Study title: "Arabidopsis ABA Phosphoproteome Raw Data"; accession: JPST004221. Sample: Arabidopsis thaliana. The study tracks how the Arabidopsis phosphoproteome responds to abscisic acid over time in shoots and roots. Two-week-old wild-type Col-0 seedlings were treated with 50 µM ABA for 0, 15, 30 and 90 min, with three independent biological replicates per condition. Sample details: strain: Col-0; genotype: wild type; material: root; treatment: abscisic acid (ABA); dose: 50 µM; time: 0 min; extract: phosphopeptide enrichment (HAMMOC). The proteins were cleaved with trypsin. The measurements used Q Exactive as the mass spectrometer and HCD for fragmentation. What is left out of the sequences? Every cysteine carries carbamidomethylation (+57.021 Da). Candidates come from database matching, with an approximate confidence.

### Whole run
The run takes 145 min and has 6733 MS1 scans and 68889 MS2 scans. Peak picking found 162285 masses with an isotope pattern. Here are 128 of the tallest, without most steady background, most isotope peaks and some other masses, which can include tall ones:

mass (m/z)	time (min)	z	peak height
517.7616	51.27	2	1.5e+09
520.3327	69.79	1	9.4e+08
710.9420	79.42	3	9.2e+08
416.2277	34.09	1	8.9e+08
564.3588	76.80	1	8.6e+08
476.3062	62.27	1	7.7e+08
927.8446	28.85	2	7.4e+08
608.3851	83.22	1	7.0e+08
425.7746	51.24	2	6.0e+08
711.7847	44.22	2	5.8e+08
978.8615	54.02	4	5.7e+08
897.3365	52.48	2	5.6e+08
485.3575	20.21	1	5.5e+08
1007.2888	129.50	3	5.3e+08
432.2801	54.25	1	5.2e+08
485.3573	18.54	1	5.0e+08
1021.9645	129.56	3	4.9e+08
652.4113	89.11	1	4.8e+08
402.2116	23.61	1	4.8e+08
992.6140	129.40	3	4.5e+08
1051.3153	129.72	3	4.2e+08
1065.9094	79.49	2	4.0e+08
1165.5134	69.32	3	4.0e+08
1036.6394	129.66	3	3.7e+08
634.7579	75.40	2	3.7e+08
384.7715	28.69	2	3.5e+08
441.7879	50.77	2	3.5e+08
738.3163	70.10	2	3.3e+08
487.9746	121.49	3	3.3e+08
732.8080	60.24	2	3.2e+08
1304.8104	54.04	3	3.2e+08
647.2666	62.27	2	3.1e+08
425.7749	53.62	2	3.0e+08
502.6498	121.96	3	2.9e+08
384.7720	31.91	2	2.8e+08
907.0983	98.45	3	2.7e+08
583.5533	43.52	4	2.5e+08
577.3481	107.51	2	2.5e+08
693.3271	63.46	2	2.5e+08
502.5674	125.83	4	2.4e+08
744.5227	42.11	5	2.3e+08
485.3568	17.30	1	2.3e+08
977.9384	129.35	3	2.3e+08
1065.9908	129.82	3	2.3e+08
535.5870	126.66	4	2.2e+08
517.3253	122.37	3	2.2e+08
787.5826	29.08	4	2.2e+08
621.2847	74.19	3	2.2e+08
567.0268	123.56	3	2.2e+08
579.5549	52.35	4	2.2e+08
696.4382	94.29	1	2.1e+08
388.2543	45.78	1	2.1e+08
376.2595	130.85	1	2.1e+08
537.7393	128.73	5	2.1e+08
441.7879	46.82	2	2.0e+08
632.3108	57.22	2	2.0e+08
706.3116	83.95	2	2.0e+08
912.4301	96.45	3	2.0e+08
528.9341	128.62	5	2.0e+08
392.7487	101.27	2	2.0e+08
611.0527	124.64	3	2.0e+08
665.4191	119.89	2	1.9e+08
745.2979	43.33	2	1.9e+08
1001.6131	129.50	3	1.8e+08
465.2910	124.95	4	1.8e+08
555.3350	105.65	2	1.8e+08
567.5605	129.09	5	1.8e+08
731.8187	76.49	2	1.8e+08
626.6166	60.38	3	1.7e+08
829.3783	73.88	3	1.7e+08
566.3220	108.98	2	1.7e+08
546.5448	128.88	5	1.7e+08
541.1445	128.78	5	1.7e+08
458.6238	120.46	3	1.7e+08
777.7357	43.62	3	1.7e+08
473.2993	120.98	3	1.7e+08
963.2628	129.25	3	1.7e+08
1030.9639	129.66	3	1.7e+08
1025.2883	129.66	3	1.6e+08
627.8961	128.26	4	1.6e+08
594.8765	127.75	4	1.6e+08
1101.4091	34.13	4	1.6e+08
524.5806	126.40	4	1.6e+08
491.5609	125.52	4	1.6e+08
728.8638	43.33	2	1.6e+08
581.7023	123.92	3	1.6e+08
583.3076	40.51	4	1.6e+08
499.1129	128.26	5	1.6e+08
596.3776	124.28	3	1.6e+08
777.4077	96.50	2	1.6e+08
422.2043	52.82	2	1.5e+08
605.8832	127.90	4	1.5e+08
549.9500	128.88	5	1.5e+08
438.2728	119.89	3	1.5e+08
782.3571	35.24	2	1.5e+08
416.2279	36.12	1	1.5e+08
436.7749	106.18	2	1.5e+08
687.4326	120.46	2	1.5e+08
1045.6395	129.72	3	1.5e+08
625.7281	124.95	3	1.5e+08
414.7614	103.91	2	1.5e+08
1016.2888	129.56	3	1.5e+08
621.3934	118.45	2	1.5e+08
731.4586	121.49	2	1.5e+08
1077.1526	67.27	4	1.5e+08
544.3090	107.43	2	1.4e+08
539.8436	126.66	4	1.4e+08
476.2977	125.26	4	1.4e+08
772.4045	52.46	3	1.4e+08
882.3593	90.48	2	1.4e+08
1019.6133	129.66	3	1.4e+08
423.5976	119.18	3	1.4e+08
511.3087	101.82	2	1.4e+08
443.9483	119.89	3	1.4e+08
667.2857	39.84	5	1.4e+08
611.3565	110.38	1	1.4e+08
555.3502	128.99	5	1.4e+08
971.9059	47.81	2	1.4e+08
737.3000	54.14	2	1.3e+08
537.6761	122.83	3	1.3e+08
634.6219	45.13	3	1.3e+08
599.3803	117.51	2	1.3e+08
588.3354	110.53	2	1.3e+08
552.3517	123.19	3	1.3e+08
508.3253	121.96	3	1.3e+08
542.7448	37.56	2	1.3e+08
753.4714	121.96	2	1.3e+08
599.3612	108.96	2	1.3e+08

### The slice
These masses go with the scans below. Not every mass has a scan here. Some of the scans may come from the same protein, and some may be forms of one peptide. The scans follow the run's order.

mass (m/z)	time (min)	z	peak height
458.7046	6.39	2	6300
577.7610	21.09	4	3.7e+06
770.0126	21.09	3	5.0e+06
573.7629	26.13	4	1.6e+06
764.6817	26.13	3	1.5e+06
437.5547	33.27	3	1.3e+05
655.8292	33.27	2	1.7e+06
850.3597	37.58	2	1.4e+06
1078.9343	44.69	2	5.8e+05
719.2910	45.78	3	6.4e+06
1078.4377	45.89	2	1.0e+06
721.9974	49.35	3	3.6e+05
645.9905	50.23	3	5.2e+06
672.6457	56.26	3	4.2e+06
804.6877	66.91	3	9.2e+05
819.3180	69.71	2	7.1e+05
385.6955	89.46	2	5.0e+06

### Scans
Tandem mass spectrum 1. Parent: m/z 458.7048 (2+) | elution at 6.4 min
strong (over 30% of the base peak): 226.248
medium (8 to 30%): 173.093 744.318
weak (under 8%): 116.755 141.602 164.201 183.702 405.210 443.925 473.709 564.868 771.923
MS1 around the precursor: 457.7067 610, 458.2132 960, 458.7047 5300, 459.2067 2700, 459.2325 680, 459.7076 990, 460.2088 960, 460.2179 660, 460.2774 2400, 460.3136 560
Identified fragments:
744.318 y_6
173.093 b_2 +AT
Interpretation: ATETSS[Phospho]LK (prob. 0.25) / ATETS[Phospho]SLK (prob. 0.25) / ATET[Phospho]SSLK (prob. 0.10)
The site of the modification is ambiguous.

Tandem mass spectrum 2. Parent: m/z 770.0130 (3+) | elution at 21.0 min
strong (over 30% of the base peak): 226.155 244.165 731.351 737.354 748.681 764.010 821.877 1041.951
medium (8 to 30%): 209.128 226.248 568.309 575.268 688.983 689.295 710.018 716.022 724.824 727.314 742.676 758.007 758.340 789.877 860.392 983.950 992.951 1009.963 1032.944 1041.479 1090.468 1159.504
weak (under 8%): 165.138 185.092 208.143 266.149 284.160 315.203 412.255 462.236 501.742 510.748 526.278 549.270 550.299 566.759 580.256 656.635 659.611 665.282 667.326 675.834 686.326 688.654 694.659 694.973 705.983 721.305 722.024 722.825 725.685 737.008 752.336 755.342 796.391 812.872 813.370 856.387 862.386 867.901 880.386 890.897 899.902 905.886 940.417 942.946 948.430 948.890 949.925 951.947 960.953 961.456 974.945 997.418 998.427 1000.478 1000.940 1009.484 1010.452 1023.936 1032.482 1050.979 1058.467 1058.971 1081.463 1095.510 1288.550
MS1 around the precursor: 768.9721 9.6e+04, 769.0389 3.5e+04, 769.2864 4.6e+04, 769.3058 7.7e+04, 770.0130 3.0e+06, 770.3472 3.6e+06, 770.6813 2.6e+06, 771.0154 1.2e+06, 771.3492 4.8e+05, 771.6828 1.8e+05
Identified fragments:
244.165 y_2 +PK
315.203 y_3 +A
462.236 y_4 +M[Oxidation]
549.270 y_5 +S
686.326 y_6 +H
860.392 y_8 +SS
1159.504 y_11 +PSD
580.256 y_11^2+
1288.550 y_12 +E
722.825 y_13^2+ +R
821.877 y_15^2+ +PT
948.890 y_17^2+ +SS[Phospho]
998.427 y_18^2+ +V
1041.951 y_19^2+ +S
1090.468 y_20^2+ +P
727.314 y_20^3+
226.155 b_2 +KP
412.255 b_4 +SV
510.748 b_9^2+
575.268 b_10^2+ +E
724.824 b_13^2+ +PSD
880.386 b_16^2+ +SSH
997.418 b_18^2+ +SM[Oxidation]
1032.944 b_19^2+ +A
1081.463 b_20^2+ +P
796.391 y_8-64
1095.510 y_11-64
789.877 y_15-64^2+
812.872 y_15-18^2+
813.370 y_15-17^2+
856.387 y_16-98^2+
899.902 y_17-98^2+
992.951 y_19-98^2+
1041.479 y_20-98^2+
1058.467 y_20-64^2+
208.143 b_2-18
209.128 b_2-17
568.309 b_6-98
501.742 b_9-18^2+
526.278 b_10-98^2+
566.759 b_10-17^2+
675.834 b_13-98^2+
948.430 b_18-98^2+
983.950 b_19-98^2+
1023.936 b_19-18^2+
1032.482 b_20-98^2+
737.354 precursor-98^3+
748.681 precursor-64^3+
764.010 precursor-18^3+
185.092 internal-PS
266.149 internal-PSV-18
284.160 internal-PSV
1058.971 y_20-64^2+ iso1
Interpretation: KPSVSS[Phospho]PTREPSDSSHSM[Oxidation]APK (prob. 0.95)

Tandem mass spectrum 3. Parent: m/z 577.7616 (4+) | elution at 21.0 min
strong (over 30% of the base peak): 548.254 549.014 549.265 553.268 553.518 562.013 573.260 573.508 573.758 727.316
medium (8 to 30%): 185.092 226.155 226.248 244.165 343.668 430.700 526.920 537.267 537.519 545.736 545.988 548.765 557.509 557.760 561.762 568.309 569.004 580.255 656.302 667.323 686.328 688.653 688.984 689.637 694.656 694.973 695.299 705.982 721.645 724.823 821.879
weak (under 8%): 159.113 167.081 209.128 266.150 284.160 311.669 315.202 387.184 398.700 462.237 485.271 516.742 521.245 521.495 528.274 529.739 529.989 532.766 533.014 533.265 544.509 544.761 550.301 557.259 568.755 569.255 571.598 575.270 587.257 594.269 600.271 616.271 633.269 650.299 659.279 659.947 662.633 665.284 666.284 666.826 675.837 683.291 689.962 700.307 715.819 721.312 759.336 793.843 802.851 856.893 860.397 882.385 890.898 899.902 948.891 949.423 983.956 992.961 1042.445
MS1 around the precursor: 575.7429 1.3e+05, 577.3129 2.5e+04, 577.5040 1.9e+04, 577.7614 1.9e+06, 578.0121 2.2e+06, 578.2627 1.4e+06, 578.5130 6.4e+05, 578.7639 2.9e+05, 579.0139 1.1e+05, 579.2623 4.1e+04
The same neutral mass as scan 2, at another charge and at about the same time. Shared peaks include scan 2's y_4, y_5, y_6, y_8, y_11^2+, y_15^2+, y_17^2+ and y_20^3+.
Identified fragments:
244.165 y_2 +PK
315.202 y_3 +A
462.237 y_4 +M[Oxidation]
549.265 y_5 +S
686.328 y_6 +H
343.668 y_6^2+
387.184 y_7^2+ +S
860.397 y_8 +S
430.700 y_8^2+
580.255 y_11^2+ +PSD
821.879 y_15^2+
548.254 y_15^3+
948.891 y_17^2+ +SS[Phospho]
727.316 y_20^3+ +PSV
545.736 y_20^4+
226.155 b_2 +KP
666.284 b_6
575.270 b_10^2+
724.823 b_13^2+ +PSD
587.257 b_16^3+ +SSH
616.271 b_17^3+ +S
665.284 b_18^3+ +M[Oxidation]
721.312 b_20^3+ +AP
485.271 y_5-64
311.669 y_6-64^2+
398.700 y_8-64^2+
899.902 y_17-98^2+
992.961 y_19-98^2+
209.128 b_2-17
568.309 b_6-98
675.837 b_13-98^2+
715.819 b_13-18^2+
759.336 b_14-18^2+
802.851 b_15-18^2+
983.956 b_19-98^2+
553.268 precursor-98^4+
561.762 precursor-64^4+
573.260 precursor-18^4+
573.508 precursor-17^4+
167.081 internal-PS-18
185.092 internal-PS
266.150 internal-PSV-18
284.160 internal-PSV
545.988 y_20^4+ iso1
553.518 precursor-98^4+ iso1
562.013 precursor-64^4+ iso1
573.758 precursor-17^4+ iso1
721.645 b_20^3+ iso1
Interpretation: KPSVSS[Phospho]PTREPSDSSHSM[Oxidation]APK (prob. 0.60) / KPSVS[Phospho]SPTREPSDSSHSM[Oxidation]APK (prob. 0.35) / KPS[Phospho]VSSPTREPSDSSHSM[Oxidation]APK (prob. 0.05)
The site of the modification is ambiguous.

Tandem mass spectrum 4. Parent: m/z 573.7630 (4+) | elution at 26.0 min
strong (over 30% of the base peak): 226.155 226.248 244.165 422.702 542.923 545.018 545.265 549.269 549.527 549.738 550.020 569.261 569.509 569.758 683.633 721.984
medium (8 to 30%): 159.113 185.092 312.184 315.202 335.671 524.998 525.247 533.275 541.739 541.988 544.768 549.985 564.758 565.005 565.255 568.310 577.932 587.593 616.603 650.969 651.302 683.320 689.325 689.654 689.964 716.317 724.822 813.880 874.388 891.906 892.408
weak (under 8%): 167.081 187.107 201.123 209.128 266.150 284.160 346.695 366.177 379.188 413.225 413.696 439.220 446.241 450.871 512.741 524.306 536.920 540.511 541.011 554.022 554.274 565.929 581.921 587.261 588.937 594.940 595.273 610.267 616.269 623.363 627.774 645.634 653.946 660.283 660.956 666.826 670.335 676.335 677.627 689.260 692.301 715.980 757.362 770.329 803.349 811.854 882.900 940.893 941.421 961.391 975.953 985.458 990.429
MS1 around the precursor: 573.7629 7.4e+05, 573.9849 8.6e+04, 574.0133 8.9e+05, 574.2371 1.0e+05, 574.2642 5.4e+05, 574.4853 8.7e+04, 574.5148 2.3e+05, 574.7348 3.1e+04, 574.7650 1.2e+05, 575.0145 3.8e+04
Against scan 2, the neutral mass is about 15.99 Da lighter. Recurring here: scan 2's b_2, b_13^2+, y_2 and y_3. Shifted by that mass, divided by the ion's charge: that scan's y_4 to 446.241, y_5 to 533.275, y_6 to 670.335, y_15^2+ to 813.880, y_17^2+ to 940.893.
Identified fragments:
244.165 y_2 +PK
315.202 y_3 +A
446.241 y_4 +M
533.275 y_5 +S
670.335 y_6 +H
335.671 y_6^2+
757.362 y_7 +S
379.188 y_7^2+
422.702 y_8^2+ +S
813.880 y_15^2+
542.923 y_15^3+
940.893 y_17^2+ +SS[Phospho]
990.429 y_18^2+ +V
721.984 y_20^3+ +PS
541.739 y_20^4+
226.155 b_2 +KP
724.822 b_13^2+
811.854 b_15^2+ +SS
587.261 b_16^3+ +H
616.269 b_17^3+ +S
683.633 b_19^3+ +MA
715.980 b_20^3+ +P
413.696 y_8-18^2+
941.421 y_9-18
627.774 y_12-18^2+
891.906 y_17-98^2+
209.128 b_2-17
568.310 b_6-98
716.317 b_13-17^2+
803.349 b_15-17^2+
975.953 b_19-98^2+
549.269 precursor-98^4+
569.261 precursor-18^4+
569.509 precursor-17^4+
159.113 internal-SV-28
167.081 internal-PS-18
185.092 internal-PS
187.107 internal-SV
266.150 internal-PSV-18
284.160 internal-PSV
541.988 y_20^4+ iso1
569.758 precursor-17^4+ iso1
587.593 b_16^3+ iso1
892.408 y_17-98^2+ iso1
Interpretation: KPSVSS[Phospho]PTREPSDSSHSMAPK (prob. 0.70) / KPSVS[Phospho]SPTREPSDSSHSMAPK (prob. 0.20)
The site of the modification is ambiguous.

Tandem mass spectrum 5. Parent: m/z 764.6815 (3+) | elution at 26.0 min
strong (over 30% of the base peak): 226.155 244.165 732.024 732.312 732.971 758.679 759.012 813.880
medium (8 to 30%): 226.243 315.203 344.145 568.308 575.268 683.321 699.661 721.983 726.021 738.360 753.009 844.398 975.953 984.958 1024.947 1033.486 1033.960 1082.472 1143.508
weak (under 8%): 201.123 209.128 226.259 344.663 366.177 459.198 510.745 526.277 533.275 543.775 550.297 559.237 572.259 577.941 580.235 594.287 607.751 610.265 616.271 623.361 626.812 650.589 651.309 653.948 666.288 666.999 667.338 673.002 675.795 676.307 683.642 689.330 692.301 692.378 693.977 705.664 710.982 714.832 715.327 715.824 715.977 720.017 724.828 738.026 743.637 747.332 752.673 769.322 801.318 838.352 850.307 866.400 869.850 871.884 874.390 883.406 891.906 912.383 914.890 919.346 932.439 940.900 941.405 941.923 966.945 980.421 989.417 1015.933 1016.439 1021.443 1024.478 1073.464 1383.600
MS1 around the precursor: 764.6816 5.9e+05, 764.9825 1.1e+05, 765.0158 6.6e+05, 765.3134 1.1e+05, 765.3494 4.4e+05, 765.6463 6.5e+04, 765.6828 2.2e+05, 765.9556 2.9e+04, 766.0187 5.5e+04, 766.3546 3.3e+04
Compared with scan 2, this peptide measures about 15.99 Da lighter. The peaks in common include that scan's b_2, b_9^2+, b_10^2+, b_13^2+, y_2 and y_3. Moved by the same mass, divided by the ion's charge: that scan's b_18^2+ to 989.417, b_19^2+ to 1024.947, b_20^2+ to 1073.464, y_5 to 533.275, y_8 to 844.398.
Identified fragments:
244.165 y_2 +PK
315.203 y_3 +A
533.275 y_5 +SM
844.398 y_8 +SSH
1143.508 y_11 +PSD
572.259 y_11^2+
714.832 y_13^2+ +RE
813.880 y_15^2+ +PT
940.900 y_17^2+ +SS[Phospho]
1082.472 y_20^2+ +PSV
721.983 y_20^3+
226.155 b_2 +KP
666.288 b_6
510.745 b_9^2+ +PTR
575.268 b_10^2+ +E
724.828 b_13^2+ +PSD
989.417 b_18^2+
1024.947 b_19^2+ +A
1073.464 b_20^2+ +P
941.405 y_9-18
891.906 y_17-98^2+
984.958 y_19-98^2+
1033.486 y_20-98^2+
209.128 b_2-17
568.308 b_6-98
526.277 b_10-98^2+
715.824 b_13-18^2+
914.890 b_17-18^2+
980.421 b_18-18^2+
975.953 b_19-98^2+
1015.933 b_19-18^2+
1024.478 b_20-98^2+
732.024 precursor-98^3+
758.679 precursor-18^3+
759.012 precursor-17^3+
1016.439 b_19-18^2+ iso1
Interpretation: KPSVSS[Phospho]PTREPSDSSHSMAPK (prob. 0.70) / KPSVS[Phospho]SPTREPSDSSHSMAPK (prob. 0.30)
The site of the modification is ambiguous.

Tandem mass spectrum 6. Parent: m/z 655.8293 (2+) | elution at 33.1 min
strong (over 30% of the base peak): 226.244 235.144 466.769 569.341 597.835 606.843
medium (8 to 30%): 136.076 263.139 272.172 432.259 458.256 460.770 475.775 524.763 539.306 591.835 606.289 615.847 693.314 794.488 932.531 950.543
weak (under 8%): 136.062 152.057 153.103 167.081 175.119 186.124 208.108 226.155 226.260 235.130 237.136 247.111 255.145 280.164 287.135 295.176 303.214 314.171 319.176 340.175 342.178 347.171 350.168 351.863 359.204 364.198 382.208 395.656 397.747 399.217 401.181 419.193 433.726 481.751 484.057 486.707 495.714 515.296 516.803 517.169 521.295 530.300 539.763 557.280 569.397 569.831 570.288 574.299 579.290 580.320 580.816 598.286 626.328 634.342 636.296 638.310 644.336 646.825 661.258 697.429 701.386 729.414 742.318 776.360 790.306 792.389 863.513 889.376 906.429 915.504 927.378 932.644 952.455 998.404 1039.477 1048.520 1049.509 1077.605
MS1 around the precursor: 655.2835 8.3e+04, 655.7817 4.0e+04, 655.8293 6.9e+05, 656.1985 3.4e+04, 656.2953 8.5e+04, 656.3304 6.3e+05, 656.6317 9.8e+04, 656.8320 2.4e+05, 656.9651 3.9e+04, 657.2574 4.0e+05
Identified fragments:
175.119 y_1 +R
272.172 y_2 +P
359.204 y_3 +S
569.341 y_5 +PI
697.429 y_6 +K
794.488 y_7 +P
397.747 y_7^2+
1048.520 y_9 +SS[Phospho]
524.763 y_9^2+
574.299 y_10^2+ +V
263.139 b_2 +YV
350.168 b_3 +S
517.169 b_4 +S[Phospho]
742.318 b_6 +PK
952.455 b_8 +PI
1039.477 b_9 +S
255.145 y_2-17
342.178 y_3-17
863.513 y_8-98
432.259 y_8-98^2+
950.543 y_9-98
475.775 y_9-98^2+
419.193 b_4-98
644.336 b_6-98
235.144 a_2
606.843 precursor-98^2+
646.825 precursor-18^2+
226.155 internal-PK
136.076 imm. Y
Interpretation: YVSS[Phospho]PKPISPR (prob. 0.99)

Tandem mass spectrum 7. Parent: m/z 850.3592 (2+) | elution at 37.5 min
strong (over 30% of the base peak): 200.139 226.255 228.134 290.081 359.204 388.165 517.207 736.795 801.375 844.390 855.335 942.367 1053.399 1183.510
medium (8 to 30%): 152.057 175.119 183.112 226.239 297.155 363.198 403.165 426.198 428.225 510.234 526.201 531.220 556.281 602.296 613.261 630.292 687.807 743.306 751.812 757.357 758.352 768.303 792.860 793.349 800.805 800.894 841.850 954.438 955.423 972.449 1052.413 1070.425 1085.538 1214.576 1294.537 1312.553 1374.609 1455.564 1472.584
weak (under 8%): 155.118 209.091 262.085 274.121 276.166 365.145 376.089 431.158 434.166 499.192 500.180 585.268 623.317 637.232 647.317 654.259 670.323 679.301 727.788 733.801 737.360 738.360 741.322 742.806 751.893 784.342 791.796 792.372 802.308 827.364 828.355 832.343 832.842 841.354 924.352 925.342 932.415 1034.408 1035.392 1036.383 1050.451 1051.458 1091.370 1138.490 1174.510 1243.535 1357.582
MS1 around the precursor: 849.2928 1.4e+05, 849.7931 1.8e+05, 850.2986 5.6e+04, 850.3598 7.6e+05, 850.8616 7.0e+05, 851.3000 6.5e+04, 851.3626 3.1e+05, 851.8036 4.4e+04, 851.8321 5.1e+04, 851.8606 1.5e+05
Identified fragments:
175.119 y_1 +R
359.204 y_3 +PS
526.201 y_4 +S[Phospho]
654.259 y_5 +Q
768.303 y_6 +N
855.335 y_7 +S
942.367 y_8 +S
1070.425 y_9 +Q
1183.510 y_10 +L
1312.553 y_11 +E
1472.584 y_12 +C
736.795 y_12^2+
228.134 b_2 +NL
388.165 b_3 +C
517.207 b_4 +E
630.292 b_5 +L
758.352 b_6 +Q
932.415 b_8 +SS
1174.510 b_10 +NQ
428.225 y_4-98
556.281 y_5-98
637.232 y_5-17
670.323 y_6-98
757.357 y_7-98
844.390 y_8-98
924.352 y_8-18
925.342 y_8-17
972.449 y_9-98
1052.413 y_9-18
1053.399 y_9-17
1085.538 y_10-98
1214.576 y_11-98
1294.537 y_11-18
1374.609 y_12-98
1455.564 y_12-17
687.807 y_12-98^2+
727.788 y_12-18^2+
499.192 b_4-18
500.180 b_4-17
613.261 b_5-17
741.322 b_6-17
827.364 b_7-18
828.355 b_7-17
1243.535 b_11-98
200.139 a_2
602.296 a_5
801.375 precursor-98^2+
841.354 precursor-18^2+
841.850 precursor-17^2+
262.085 internal-CE-28
274.121 internal-LC
290.081 internal-CE
403.165 internal-LCE
531.220 internal-CELQ
Interpretation: NLCELQSSNQS[Phospho]PSR (prob. 0.98)

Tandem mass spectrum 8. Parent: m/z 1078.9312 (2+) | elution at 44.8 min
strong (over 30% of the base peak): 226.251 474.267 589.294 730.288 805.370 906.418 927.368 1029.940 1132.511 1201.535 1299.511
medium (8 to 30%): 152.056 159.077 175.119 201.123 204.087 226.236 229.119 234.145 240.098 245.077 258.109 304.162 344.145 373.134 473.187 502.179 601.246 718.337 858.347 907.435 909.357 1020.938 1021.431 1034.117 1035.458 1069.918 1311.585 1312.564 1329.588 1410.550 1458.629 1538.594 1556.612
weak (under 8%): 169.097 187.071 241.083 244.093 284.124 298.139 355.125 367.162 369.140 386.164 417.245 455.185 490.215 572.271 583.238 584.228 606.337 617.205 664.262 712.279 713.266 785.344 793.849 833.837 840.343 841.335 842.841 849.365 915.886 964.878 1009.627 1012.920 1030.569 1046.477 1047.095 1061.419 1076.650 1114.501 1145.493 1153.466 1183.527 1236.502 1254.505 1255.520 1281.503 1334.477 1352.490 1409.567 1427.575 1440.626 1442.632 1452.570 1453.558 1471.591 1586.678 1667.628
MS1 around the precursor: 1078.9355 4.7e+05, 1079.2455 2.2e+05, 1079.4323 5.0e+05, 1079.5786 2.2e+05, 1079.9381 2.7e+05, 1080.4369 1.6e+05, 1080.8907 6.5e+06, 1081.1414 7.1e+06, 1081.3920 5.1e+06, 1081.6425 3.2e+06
Identified fragments:
175.119 y_1 +R
304.162 y_2 +E
417.245 y_3 +I
474.267 y_4 +G
589.294 y_5 +N[Deamidated]
718.337 y_6 +E
805.370 y_7 +S
906.418 y_8 +T
1035.458 y_9 +E
1132.511 y_10 +P
1299.511 y_11 +S[Phospho]
1427.575 y_12 +Q
1556.612 y_13 +E
842.841 y_14^2+ +Q
964.878 y_16^2+ +DE
229.119 b_2 +DL
344.145 b_3 +D
473.187 b_4 +E
601.246 b_5 +Q
730.288 b_6 +E
858.347 b_7 +Q
1352.490 b_11
572.271 y_5-17
1114.501 y_10-18
1201.535 y_11-98
1281.503 y_11-18
1329.588 y_12-98
1409.567 y_12-18
1410.550 y_12-17
1458.629 y_13-98
1538.594 y_13-18
793.849 y_14-98^2+
833.837 y_14-18^2+
915.886 y_16-98^2+
583.238 b_5-18
712.279 b_6-18
713.266 b_6-17
840.343 b_7-18
927.368 b_8-98
1153.466 b_10-98
1254.505 b_11-98
1334.477 b_11-18
201.123 a_2
1029.940 precursor-98^2+
1069.918 precursor-18^2+
240.098 internal-EQ-18
245.077 internal-DE
258.109 internal-EQ
355.125 internal-DEQ-18
373.134 internal-DEQ
386.164 internal-QEQ
502.179 internal-DEQE
1255.520 b_11-98 iso1
Interpretation: DLDEQEQS[Phospho]PETSEN[Deamidated]GIER (prob. 0.90)

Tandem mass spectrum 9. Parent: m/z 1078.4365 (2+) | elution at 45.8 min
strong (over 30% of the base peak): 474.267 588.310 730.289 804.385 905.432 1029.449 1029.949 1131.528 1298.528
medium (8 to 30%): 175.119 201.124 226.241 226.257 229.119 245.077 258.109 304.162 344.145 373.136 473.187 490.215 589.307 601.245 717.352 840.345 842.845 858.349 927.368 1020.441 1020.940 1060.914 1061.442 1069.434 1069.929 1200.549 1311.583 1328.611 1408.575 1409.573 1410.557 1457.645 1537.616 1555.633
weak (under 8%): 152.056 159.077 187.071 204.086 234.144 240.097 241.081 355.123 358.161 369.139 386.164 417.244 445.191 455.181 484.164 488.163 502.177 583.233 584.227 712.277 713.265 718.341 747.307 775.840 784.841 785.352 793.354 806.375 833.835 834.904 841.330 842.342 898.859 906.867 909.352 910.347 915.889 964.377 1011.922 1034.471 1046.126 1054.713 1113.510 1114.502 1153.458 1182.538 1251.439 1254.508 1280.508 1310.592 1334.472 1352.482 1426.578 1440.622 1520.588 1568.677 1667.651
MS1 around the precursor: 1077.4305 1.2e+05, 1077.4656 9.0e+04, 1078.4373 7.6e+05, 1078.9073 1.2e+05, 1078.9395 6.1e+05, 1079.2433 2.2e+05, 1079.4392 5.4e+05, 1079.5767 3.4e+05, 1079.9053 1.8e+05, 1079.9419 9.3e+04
Compared with scan 8, this peptide measures about 0.99 Da lighter. The peaks in common include that scan's b_5, b_6, b_7, b_11, y_1, y_2, y_3 and y_4. Shifted by that mass: that scan's y_5 to 588.310, y_6 to 717.352, y_7 to 804.385, y_8 to 905.432, y_9 to 1034.471.
Identified fragments:
175.119 y_1 +R
304.162 y_2 +E
417.244 y_3 +I
474.267 y_4 +G
588.310 y_5 +N
717.352 y_6 +E
804.385 y_7 +S
905.432 y_8 +T
1034.471 y_9 +E
1131.528 y_10 +P
1298.528 y_11 +S[Phospho]
1426.578 y_12 +Q
1555.633 y_13 +E
842.342 y_14^2+ +Q
906.867 y_15^2+ +E
964.377 y_16^2+ +D
229.119 b_2 +DL
344.145 b_3 +D
473.187 b_4 +E
601.245 b_5 +Q
730.289 b_6 +E
858.349 b_7 +Q
1251.439 b_10 +S[Phospho]PE
1352.482 b_11 +T
1113.510 y_10-18
1114.502 y_10-17
1200.549 y_11-98
1280.508 y_11-18
1328.611 y_12-98
1408.575 y_12-18
1457.645 y_13-98
1537.616 y_13-18
793.354 y_14-98^2+
833.835 y_14-17^2+
1011.922 y_17-18^2+
455.181 b_4-18
583.233 b_5-18
712.277 b_6-18
713.265 b_6-17
840.345 b_7-18
927.368 b_8-98
1153.458 b_10-98
1254.508 b_11-98
1334.472 b_11-18
201.124 a_2
445.191 a_4
1029.449 precursor-98^2+
1069.434 precursor-18^2+
1069.929 precursor-17^2+
240.097 internal-EQ-18
245.077 internal-DE
258.109 internal-EQ
355.123 internal-DEQ-18
358.161 internal-LDE
373.136 internal-DEQ
386.164 internal-QEQ
502.177 internal-DEQE
842.845 y_14^2+ iso1
1029.949 precursor-98^2+ iso1
1409.573 y_12-18 iso1
Interpretation: DLDEQEQS[Phospho]PETSENGIER (prob. 0.99)

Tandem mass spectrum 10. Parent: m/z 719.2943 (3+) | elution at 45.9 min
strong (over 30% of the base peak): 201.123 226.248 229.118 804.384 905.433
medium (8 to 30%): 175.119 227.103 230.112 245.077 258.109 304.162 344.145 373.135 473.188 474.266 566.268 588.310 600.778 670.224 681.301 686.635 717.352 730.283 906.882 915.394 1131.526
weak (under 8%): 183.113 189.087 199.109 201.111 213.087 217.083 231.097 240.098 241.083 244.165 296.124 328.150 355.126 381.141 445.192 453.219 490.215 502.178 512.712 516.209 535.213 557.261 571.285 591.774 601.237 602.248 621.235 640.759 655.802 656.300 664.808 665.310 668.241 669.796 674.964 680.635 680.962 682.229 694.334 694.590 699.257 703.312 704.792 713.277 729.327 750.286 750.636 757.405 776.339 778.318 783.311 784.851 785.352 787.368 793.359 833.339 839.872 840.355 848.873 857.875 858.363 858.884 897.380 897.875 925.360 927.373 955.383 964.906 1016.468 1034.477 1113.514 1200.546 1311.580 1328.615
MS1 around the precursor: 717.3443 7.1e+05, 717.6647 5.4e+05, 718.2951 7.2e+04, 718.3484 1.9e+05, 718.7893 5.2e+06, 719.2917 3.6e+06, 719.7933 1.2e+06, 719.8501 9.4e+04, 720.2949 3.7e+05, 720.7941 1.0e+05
The same neutral mass as scan 9, at another charge and at about the same time. Recurring here: scan 9's y_2, y_4, y_5, y_6, y_7, y_8, y_9 and y_10.
Identified fragments:
175.119 y_1 +R
304.162 y_2 +E
474.266 y_4 +GI
588.310 y_5 +N
717.352 y_6 +E
804.384 y_7 +S
905.433 y_8 +T
453.219 y_8^2+
1034.477 y_9 +E
1131.526 y_10 +P
566.268 y_10^2+
778.318 y_13^2+ +EQS[Phospho]
229.118 b_2 +DL
344.145 b_3 +D
473.188 b_4 +E
730.283 b_6 +QE
571.285 y_5-17
1016.468 y_9-18
1113.514 y_10-18
557.261 y_10-18^2+
1200.546 y_11-98
600.778 y_11-98^2+
640.759 y_11-18^2+
1328.615 y_12-98
664.808 y_12-98^2+
704.792 y_12-18^2+
729.327 y_13-98^2+
793.359 y_14-98^2+
833.339 y_14-18^2+
857.875 y_15-98^2+
915.394 y_16-98^2+
955.383 y_16-18^2+
927.373 b_8-98
201.123 a_2
445.192 a_4
686.635 precursor-98^3+
189.087 internal-TS
199.109 internal-PE-28
213.087 internal-ET-18
217.083 internal-SE
227.103 internal-PE
230.112 internal-EQ-28
231.097 internal-ET
240.098 internal-EQ-18
245.077 internal-DE
258.109 internal-EQ
328.150 internal-PET
355.126 internal-DEQ-18
373.135 internal-DEQ
502.178 internal-DEQE
665.310 y_12-98^2+ iso1
Interpretation: DLDEQEQS[Phospho]PETSENGIER (prob. 0.99)

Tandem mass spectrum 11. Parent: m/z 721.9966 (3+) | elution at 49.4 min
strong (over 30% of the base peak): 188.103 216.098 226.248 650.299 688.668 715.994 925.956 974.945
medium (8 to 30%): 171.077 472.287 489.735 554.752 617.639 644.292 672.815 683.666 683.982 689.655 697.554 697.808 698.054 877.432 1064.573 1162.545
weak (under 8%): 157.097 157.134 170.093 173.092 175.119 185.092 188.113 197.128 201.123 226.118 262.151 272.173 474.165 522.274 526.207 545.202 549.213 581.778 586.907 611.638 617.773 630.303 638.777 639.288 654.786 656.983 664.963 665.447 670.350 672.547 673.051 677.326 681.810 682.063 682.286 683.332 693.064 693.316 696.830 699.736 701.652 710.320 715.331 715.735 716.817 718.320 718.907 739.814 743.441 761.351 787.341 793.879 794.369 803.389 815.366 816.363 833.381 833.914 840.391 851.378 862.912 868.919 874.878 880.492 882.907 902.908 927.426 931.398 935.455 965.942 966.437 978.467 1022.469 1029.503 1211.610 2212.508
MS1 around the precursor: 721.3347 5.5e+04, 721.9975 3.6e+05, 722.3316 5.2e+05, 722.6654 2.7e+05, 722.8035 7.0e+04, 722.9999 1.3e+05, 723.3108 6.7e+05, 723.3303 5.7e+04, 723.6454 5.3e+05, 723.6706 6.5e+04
Identified fragments:
175.119 y_1 +R
262.151 y_2 +S
472.287 y_4 +PL
639.288 y_5 +S[Phospho]
978.467 y_8 +PIE
489.735 y_8^2+
1162.545 y_10 +PS
581.778 y_10^2+
882.907 y_15^2+
974.945 y_17^2+ +PS
650.299 y_17^3+
683.982 y_18^3+ +T
216.098 b_2 +NT
670.350 y_6-98
880.492 y_8-98
1064.573 y_10-98
793.879 y_14-18^2+
794.369 y_14-17^2+
833.914 y_15-98^2+
877.432 y_16-98^2+
925.956 y_17-98^2+
965.942 y_17-18^2+
966.437 y_17-17^2+
188.103 a_2
715.994 precursor-18^3+
474.165 internal-PSCE
545.202 internal-PSCEA
Interpretation: NTPSCEANKPSPIES[Phospho]PLSR (prob. 0.99)

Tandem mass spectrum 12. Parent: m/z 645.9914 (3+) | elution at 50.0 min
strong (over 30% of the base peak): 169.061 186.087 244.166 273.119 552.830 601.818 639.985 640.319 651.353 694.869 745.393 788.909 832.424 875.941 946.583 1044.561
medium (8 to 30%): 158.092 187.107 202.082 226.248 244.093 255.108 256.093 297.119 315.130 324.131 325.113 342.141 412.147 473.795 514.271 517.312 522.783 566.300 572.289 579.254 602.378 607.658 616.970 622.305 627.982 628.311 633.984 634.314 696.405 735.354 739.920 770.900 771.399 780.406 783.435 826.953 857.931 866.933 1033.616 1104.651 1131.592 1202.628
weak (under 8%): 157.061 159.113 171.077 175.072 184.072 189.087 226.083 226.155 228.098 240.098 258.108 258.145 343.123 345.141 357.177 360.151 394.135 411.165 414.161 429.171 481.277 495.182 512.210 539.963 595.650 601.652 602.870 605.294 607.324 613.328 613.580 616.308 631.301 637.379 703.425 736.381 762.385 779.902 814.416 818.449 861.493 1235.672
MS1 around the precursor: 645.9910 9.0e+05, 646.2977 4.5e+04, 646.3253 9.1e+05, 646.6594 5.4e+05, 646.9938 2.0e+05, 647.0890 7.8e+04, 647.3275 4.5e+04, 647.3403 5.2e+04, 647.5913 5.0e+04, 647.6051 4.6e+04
Identified fragments:
244.166 y_2 +PK
411.165 y_3 +S[Phospho]
579.254 y_5 +PA
735.354 y_6 +R
1044.561 y_9 +PLV
522.783 y_9^2+
1131.592 y_10 +S
566.300 y_10^2+
1202.628 y_11 +A
601.818 y_11^2+
651.353 y_12^2+ +V
694.869 y_13^2+ +S
745.393 y_14^2+ +T
788.909 y_15^2+ +S
832.424 y_16^2+ +S
875.941 y_17^2+ +S
186.087 b_2 +AN
273.119 b_3 +S
360.151 b_4 +S
226.155 y_2-18
394.135 y_3-17
481.277 y_5-98
637.379 y_6-98
946.583 y_9-98
473.795 y_9-98^2+
514.271 y_9-17^2+
1033.616 y_10-98
517.312 y_10-98^2+
1104.651 y_11-98
552.830 y_11-98^2+
696.405 y_14-98^2+
736.381 y_14-18^2+
739.920 y_15-98^2+
779.902 y_15-18^2+
783.435 y_16-98^2+
826.953 y_17-98^2+
866.933 y_17-18^2+
169.061 b_2-17
255.108 b_3-18
256.093 b_3-17
342.141 b_4-18
343.123 b_4-17
429.171 b_5-18
158.092 a_2
613.328 precursor-98^3+
639.985 precursor-18^3+
640.319 precursor-17^3+
157.061 internal-SS-18
159.113 internal-SV-28
171.077 internal-ST-18
175.072 internal-SS
184.072 internal-NS-18
187.107 internal-SV
189.087 internal-ST
202.082 internal-NS
258.145 internal-SVA
780.406 y_15-18^2+ iso1
Interpretation: ANSSSTSVASPLVRPAS[Phospho]PK (prob. 0.99)

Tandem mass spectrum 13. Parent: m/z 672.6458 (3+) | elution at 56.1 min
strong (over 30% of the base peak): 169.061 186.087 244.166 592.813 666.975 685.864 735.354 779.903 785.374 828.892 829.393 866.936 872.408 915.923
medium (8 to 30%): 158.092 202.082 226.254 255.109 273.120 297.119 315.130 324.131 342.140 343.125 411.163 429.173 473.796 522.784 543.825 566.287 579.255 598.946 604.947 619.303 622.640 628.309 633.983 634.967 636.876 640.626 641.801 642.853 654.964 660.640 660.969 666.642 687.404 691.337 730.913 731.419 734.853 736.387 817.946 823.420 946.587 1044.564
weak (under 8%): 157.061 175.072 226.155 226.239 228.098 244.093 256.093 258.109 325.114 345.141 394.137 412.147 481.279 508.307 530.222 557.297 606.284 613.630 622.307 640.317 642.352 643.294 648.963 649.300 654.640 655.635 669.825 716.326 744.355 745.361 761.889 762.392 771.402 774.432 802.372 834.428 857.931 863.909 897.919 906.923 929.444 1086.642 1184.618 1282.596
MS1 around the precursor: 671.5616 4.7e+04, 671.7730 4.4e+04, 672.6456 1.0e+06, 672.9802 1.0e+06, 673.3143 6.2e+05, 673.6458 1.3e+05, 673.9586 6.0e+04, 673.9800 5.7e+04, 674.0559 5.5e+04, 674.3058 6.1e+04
Relative to scan 12, this peptide measures about 79.96 Da heavier. Recurring here: that scan's b_2, b_3, y_2, y_3, y_5, y_6, y_9 and y_9^2+. Shifted by that mass, divided by the ion's charge: scan 12's y_10^2+ to 606.284, y_11 to 1282.596, y_11^2+ to 641.801, y_12^2+ to 691.337, y_13^2+ to 734.853.
Identified fragments:
244.166 y_2 +PK
411.163 y_3 +S[Phospho]
579.255 y_5 +PA
735.354 y_6 +R
834.428 y_7 +V
1044.564 y_9 +PL
522.784 y_9^2+
606.284 y_10^2+ +S[Phospho]
1282.596 y_11 +A
641.801 y_11^2+
691.337 y_12^2+ +V
734.853 y_13^2+ +S
785.374 y_14^2+ +T
828.892 y_15^2+ +S
872.408 y_16^2+ +S
915.923 y_17^2+ +S
648.963 y_18^3+ +N
186.087 b_2 +AN
273.120 b_3 +S
226.155 y_2-18
394.137 y_3-17
481.279 y_5-98
946.587 y_9-98
473.796 y_9-98^2+
557.297 y_10-98^2+
1184.618 y_11-98
592.813 y_11-98^2+
642.352 y_12-98^2+
685.864 y_13-98^2+
736.387 y_14-98^2+
779.903 y_15-98^2+
823.420 y_16-98^2+
866.936 y_17-98^2+
906.923 y_17-18^2+
169.061 b_2-17
255.109 b_3-18
256.093 b_3-17
342.140 b_4-18
343.125 b_4-17
429.173 b_5-18
530.222 b_6-18
716.326 b_8-18
158.092 a_2
666.642 precursor-18^3+
666.975 precursor-17^3+
157.061 internal-SS-18
175.072 internal-SS
202.082 internal-NS
649.300 y_18^3+ iso1
829.393 y_15^2+ iso1
Interpretation: ANSSSTSVAS[Phospho]PLVRPAS[Phospho]PK (prob. 0.99)

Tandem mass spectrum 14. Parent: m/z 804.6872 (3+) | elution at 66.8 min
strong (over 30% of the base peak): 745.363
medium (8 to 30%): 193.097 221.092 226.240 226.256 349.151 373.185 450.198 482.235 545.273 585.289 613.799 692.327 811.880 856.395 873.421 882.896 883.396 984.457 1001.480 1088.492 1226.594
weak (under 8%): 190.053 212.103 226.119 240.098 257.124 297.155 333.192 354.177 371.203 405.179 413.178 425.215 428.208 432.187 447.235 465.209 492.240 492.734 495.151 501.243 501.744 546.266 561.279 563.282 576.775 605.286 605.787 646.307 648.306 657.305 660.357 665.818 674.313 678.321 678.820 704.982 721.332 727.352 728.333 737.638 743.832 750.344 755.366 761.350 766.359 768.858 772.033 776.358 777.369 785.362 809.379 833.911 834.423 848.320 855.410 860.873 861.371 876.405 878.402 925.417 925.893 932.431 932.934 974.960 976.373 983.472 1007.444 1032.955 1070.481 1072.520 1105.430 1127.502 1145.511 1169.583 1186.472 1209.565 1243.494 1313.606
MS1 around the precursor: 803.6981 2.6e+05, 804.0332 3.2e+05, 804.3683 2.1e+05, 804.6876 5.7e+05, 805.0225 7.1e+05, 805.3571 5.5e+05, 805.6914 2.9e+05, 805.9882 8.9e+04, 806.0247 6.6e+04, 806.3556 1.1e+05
Identified fragments:
333.192 y_2 +WK
447.235 y_3 +N
561.279 y_4 +N
648.306 y_5 +S
745.363 y_6 +P
373.185 y_6^2+
873.421 y_7 +Q
1001.480 y_8 +Q
501.243 y_8^2+
1072.520 y_9 +A
585.289 y_10^2+ +P
1226.594 y_11 +G
613.799 y_11^2+
678.321 y_12^2+ +E
777.369 y_14^2+ +PT
860.873 y_15^2+ +S[Phospho]
221.092 b_2 +GY
349.151 b_3 +Q
450.198 b_4 +T
563.282 b_5 +L
692.327 b_6 +E
1186.472 b_10
1243.494 b_11 +G
727.352 y_6-18
728.333 y_6-17
855.410 y_7-18
856.395 y_7-17
428.208 y_7-18^2+
983.472 y_8-18
984.457 y_8-17
492.240 y_8-18^2+
492.734 y_8-17^2+
576.775 y_10-17^2+
1209.565 y_11-17
605.286 y_11-17^2+
768.858 y_14-17^2+
811.880 y_15-98^2+
876.405 y_16-98^2+
432.187 b_4-18
545.273 b_5-18
674.313 b_6-18
761.350 b_7-98
1088.492 b_10-98
1145.511 b_11-98
1313.606 b_13-98
193.097 a_2
772.033 precursor-98^3+
226.119 internal-QP
257.124 internal-QQ
297.155 internal-PAQ
354.177 internal-QQP
413.178 internal-PSNN
425.215 internal-PAQQ
495.151 internal-ES[Phospho]PT
605.787 y_11-17^2+ iso1
678.820 y_12^2+ iso1
861.371 y_15^2+ iso1
Interpretation: GYQTLES[Phospho]PTEGPAQQPSNNWK (prob. 0.99)

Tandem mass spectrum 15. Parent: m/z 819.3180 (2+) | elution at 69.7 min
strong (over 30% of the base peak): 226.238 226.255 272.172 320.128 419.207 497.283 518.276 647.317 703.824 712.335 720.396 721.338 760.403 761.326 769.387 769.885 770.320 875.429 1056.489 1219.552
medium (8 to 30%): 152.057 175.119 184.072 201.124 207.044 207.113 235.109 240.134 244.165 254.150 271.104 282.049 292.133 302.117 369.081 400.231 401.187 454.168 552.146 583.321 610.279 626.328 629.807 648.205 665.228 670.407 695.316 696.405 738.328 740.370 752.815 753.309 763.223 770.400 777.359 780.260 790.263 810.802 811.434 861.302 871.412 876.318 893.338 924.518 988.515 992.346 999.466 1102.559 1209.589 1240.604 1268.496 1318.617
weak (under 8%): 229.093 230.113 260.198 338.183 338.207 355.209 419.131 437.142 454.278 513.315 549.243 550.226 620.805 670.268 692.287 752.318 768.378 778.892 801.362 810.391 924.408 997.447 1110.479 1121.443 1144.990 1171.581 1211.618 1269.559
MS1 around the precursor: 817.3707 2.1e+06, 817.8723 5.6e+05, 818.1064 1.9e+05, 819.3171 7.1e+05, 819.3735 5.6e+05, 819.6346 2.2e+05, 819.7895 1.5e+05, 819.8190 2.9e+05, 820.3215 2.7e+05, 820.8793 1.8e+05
Identified fragments:
175.119 y_1 +R
272.172 y_2 +P
419.207 y_3 +M[Oxidation]
518.276 y_4 +V
647.317 y_5 +E
760.403 y_6 +L
875.429 y_7 +D
988.515 y_8 +L
1102.559 y_9 +N
1269.559 y_10 +S[Phospho]
282.049 b_2 +S[Phospho]N
369.081 b_3 +S
355.209 y_3-64
454.278 y_4-64
583.321 y_5-64
696.405 y_6-64
811.434 y_7-64
924.518 y_8-64
1171.581 y_10-98
629.807 y_11-98^2+
184.072 b_2-98
271.104 b_3-98
552.146 b_5-98
665.228 b_6-98
780.260 b_7-98
893.338 b_8-98
1121.443 b_10-98
1268.496 b_11-98
810.802 precursor-17^2+
Interpretation: S[Phospho]NSS[Phospho]NLDLEVM[Oxidation]PR (prob. 0.99)

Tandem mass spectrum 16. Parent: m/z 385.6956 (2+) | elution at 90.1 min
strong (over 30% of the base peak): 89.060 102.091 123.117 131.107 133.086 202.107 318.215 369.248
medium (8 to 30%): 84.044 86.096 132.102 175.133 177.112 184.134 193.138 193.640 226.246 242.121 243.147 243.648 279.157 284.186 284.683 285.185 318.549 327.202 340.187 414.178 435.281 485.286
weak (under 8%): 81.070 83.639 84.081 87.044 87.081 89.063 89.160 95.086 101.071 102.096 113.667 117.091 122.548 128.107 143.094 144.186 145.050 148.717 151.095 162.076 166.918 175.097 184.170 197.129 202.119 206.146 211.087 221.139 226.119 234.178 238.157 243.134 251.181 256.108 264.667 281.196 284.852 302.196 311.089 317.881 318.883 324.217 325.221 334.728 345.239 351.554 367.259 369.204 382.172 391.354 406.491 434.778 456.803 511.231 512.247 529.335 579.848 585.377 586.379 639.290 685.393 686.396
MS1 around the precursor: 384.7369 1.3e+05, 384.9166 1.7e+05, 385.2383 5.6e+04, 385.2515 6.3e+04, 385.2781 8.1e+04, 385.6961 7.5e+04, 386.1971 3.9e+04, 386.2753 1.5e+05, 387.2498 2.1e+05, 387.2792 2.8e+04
Identified fragments: nothing assigned
Interpretation: no reliable match

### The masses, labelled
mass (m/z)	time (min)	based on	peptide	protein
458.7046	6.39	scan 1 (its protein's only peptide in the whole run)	ATETSS[Phospho]LK (only a guess)	ZFP6, if the peptide is right (rests on one peptide)
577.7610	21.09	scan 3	KPSVSS[Phospho]PTREPSDSSHSM[Oxidation]APK (site uncertain)	CBSDUF7
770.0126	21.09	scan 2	KPSVSS[Phospho]PTREPSDSSHSM[Oxidation]APK	CBSDUF7
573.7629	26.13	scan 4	KPSVSS[Phospho]PTREPSDSSHSMAPK (site uncertain)	CBSDUF7
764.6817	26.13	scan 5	KPSVSS[Phospho]PTREPSDSSHSMAPK (site uncertain)	CBSDUF7
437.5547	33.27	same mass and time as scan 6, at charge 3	YVSS[Phospho]PKPISPR	IQD13
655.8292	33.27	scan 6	YVSS[Phospho]PKPISPR	IQD13
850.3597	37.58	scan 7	NLCELQSSNQS[Phospho]PSR	KLCR3
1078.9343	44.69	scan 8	DLDEQEQS[Phospho]PETSEN[Deamidated]GIER	CBSDUF7
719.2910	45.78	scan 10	DLDEQEQS[Phospho]PETSENGIER	CBSDUF7
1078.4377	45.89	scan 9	DLDEQEQS[Phospho]PETSENGIER	CBSDUF7
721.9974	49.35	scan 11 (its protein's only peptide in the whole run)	NTPSCEANKPSPIES[Phospho]PLSR	Stress response NST1-like protein (F4J4H2) (rests on one peptide)
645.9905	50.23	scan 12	ANSSSTSVASPLVRPAS[Phospho]PK	IQD13
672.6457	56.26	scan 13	ANSSSTSVAS[Phospho]PLVRPAS[Phospho]PK	IQD13
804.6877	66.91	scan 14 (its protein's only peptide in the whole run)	GYQTLES[Phospho]PTEGPAQQPSNNWK	Protein YIP (A0A178VQB7) (rests on one peptide)
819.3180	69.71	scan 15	S[Phospho]NSS[Phospho]NLDLEVM[Oxidation]PR	KLCR3
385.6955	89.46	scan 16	unknown	-

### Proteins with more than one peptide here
- Scans 2, 3, 4, 5, 8, 9 and 10: 2 peptides of DUF21 domain-containing protein At1g47330 (CBSDUF7, Q8RY60). These scans cover residues 308-325 and 499-519 of its 527 residues.
- Scans 6, 12 and 13: 2 peptides of Protein IQ-DOMAIN 13 (IQD13, Q9M199). These scans cover residues 91-109 and 115-125 of its 517 residues.
- Scans 7 and 15: 2 peptides of Protein KINESIN LIGHT CHAIN-RELATED 3 (KLCR3, F4HSX9). These scans cover residues 27-40 and 89-101 of its 650 residues.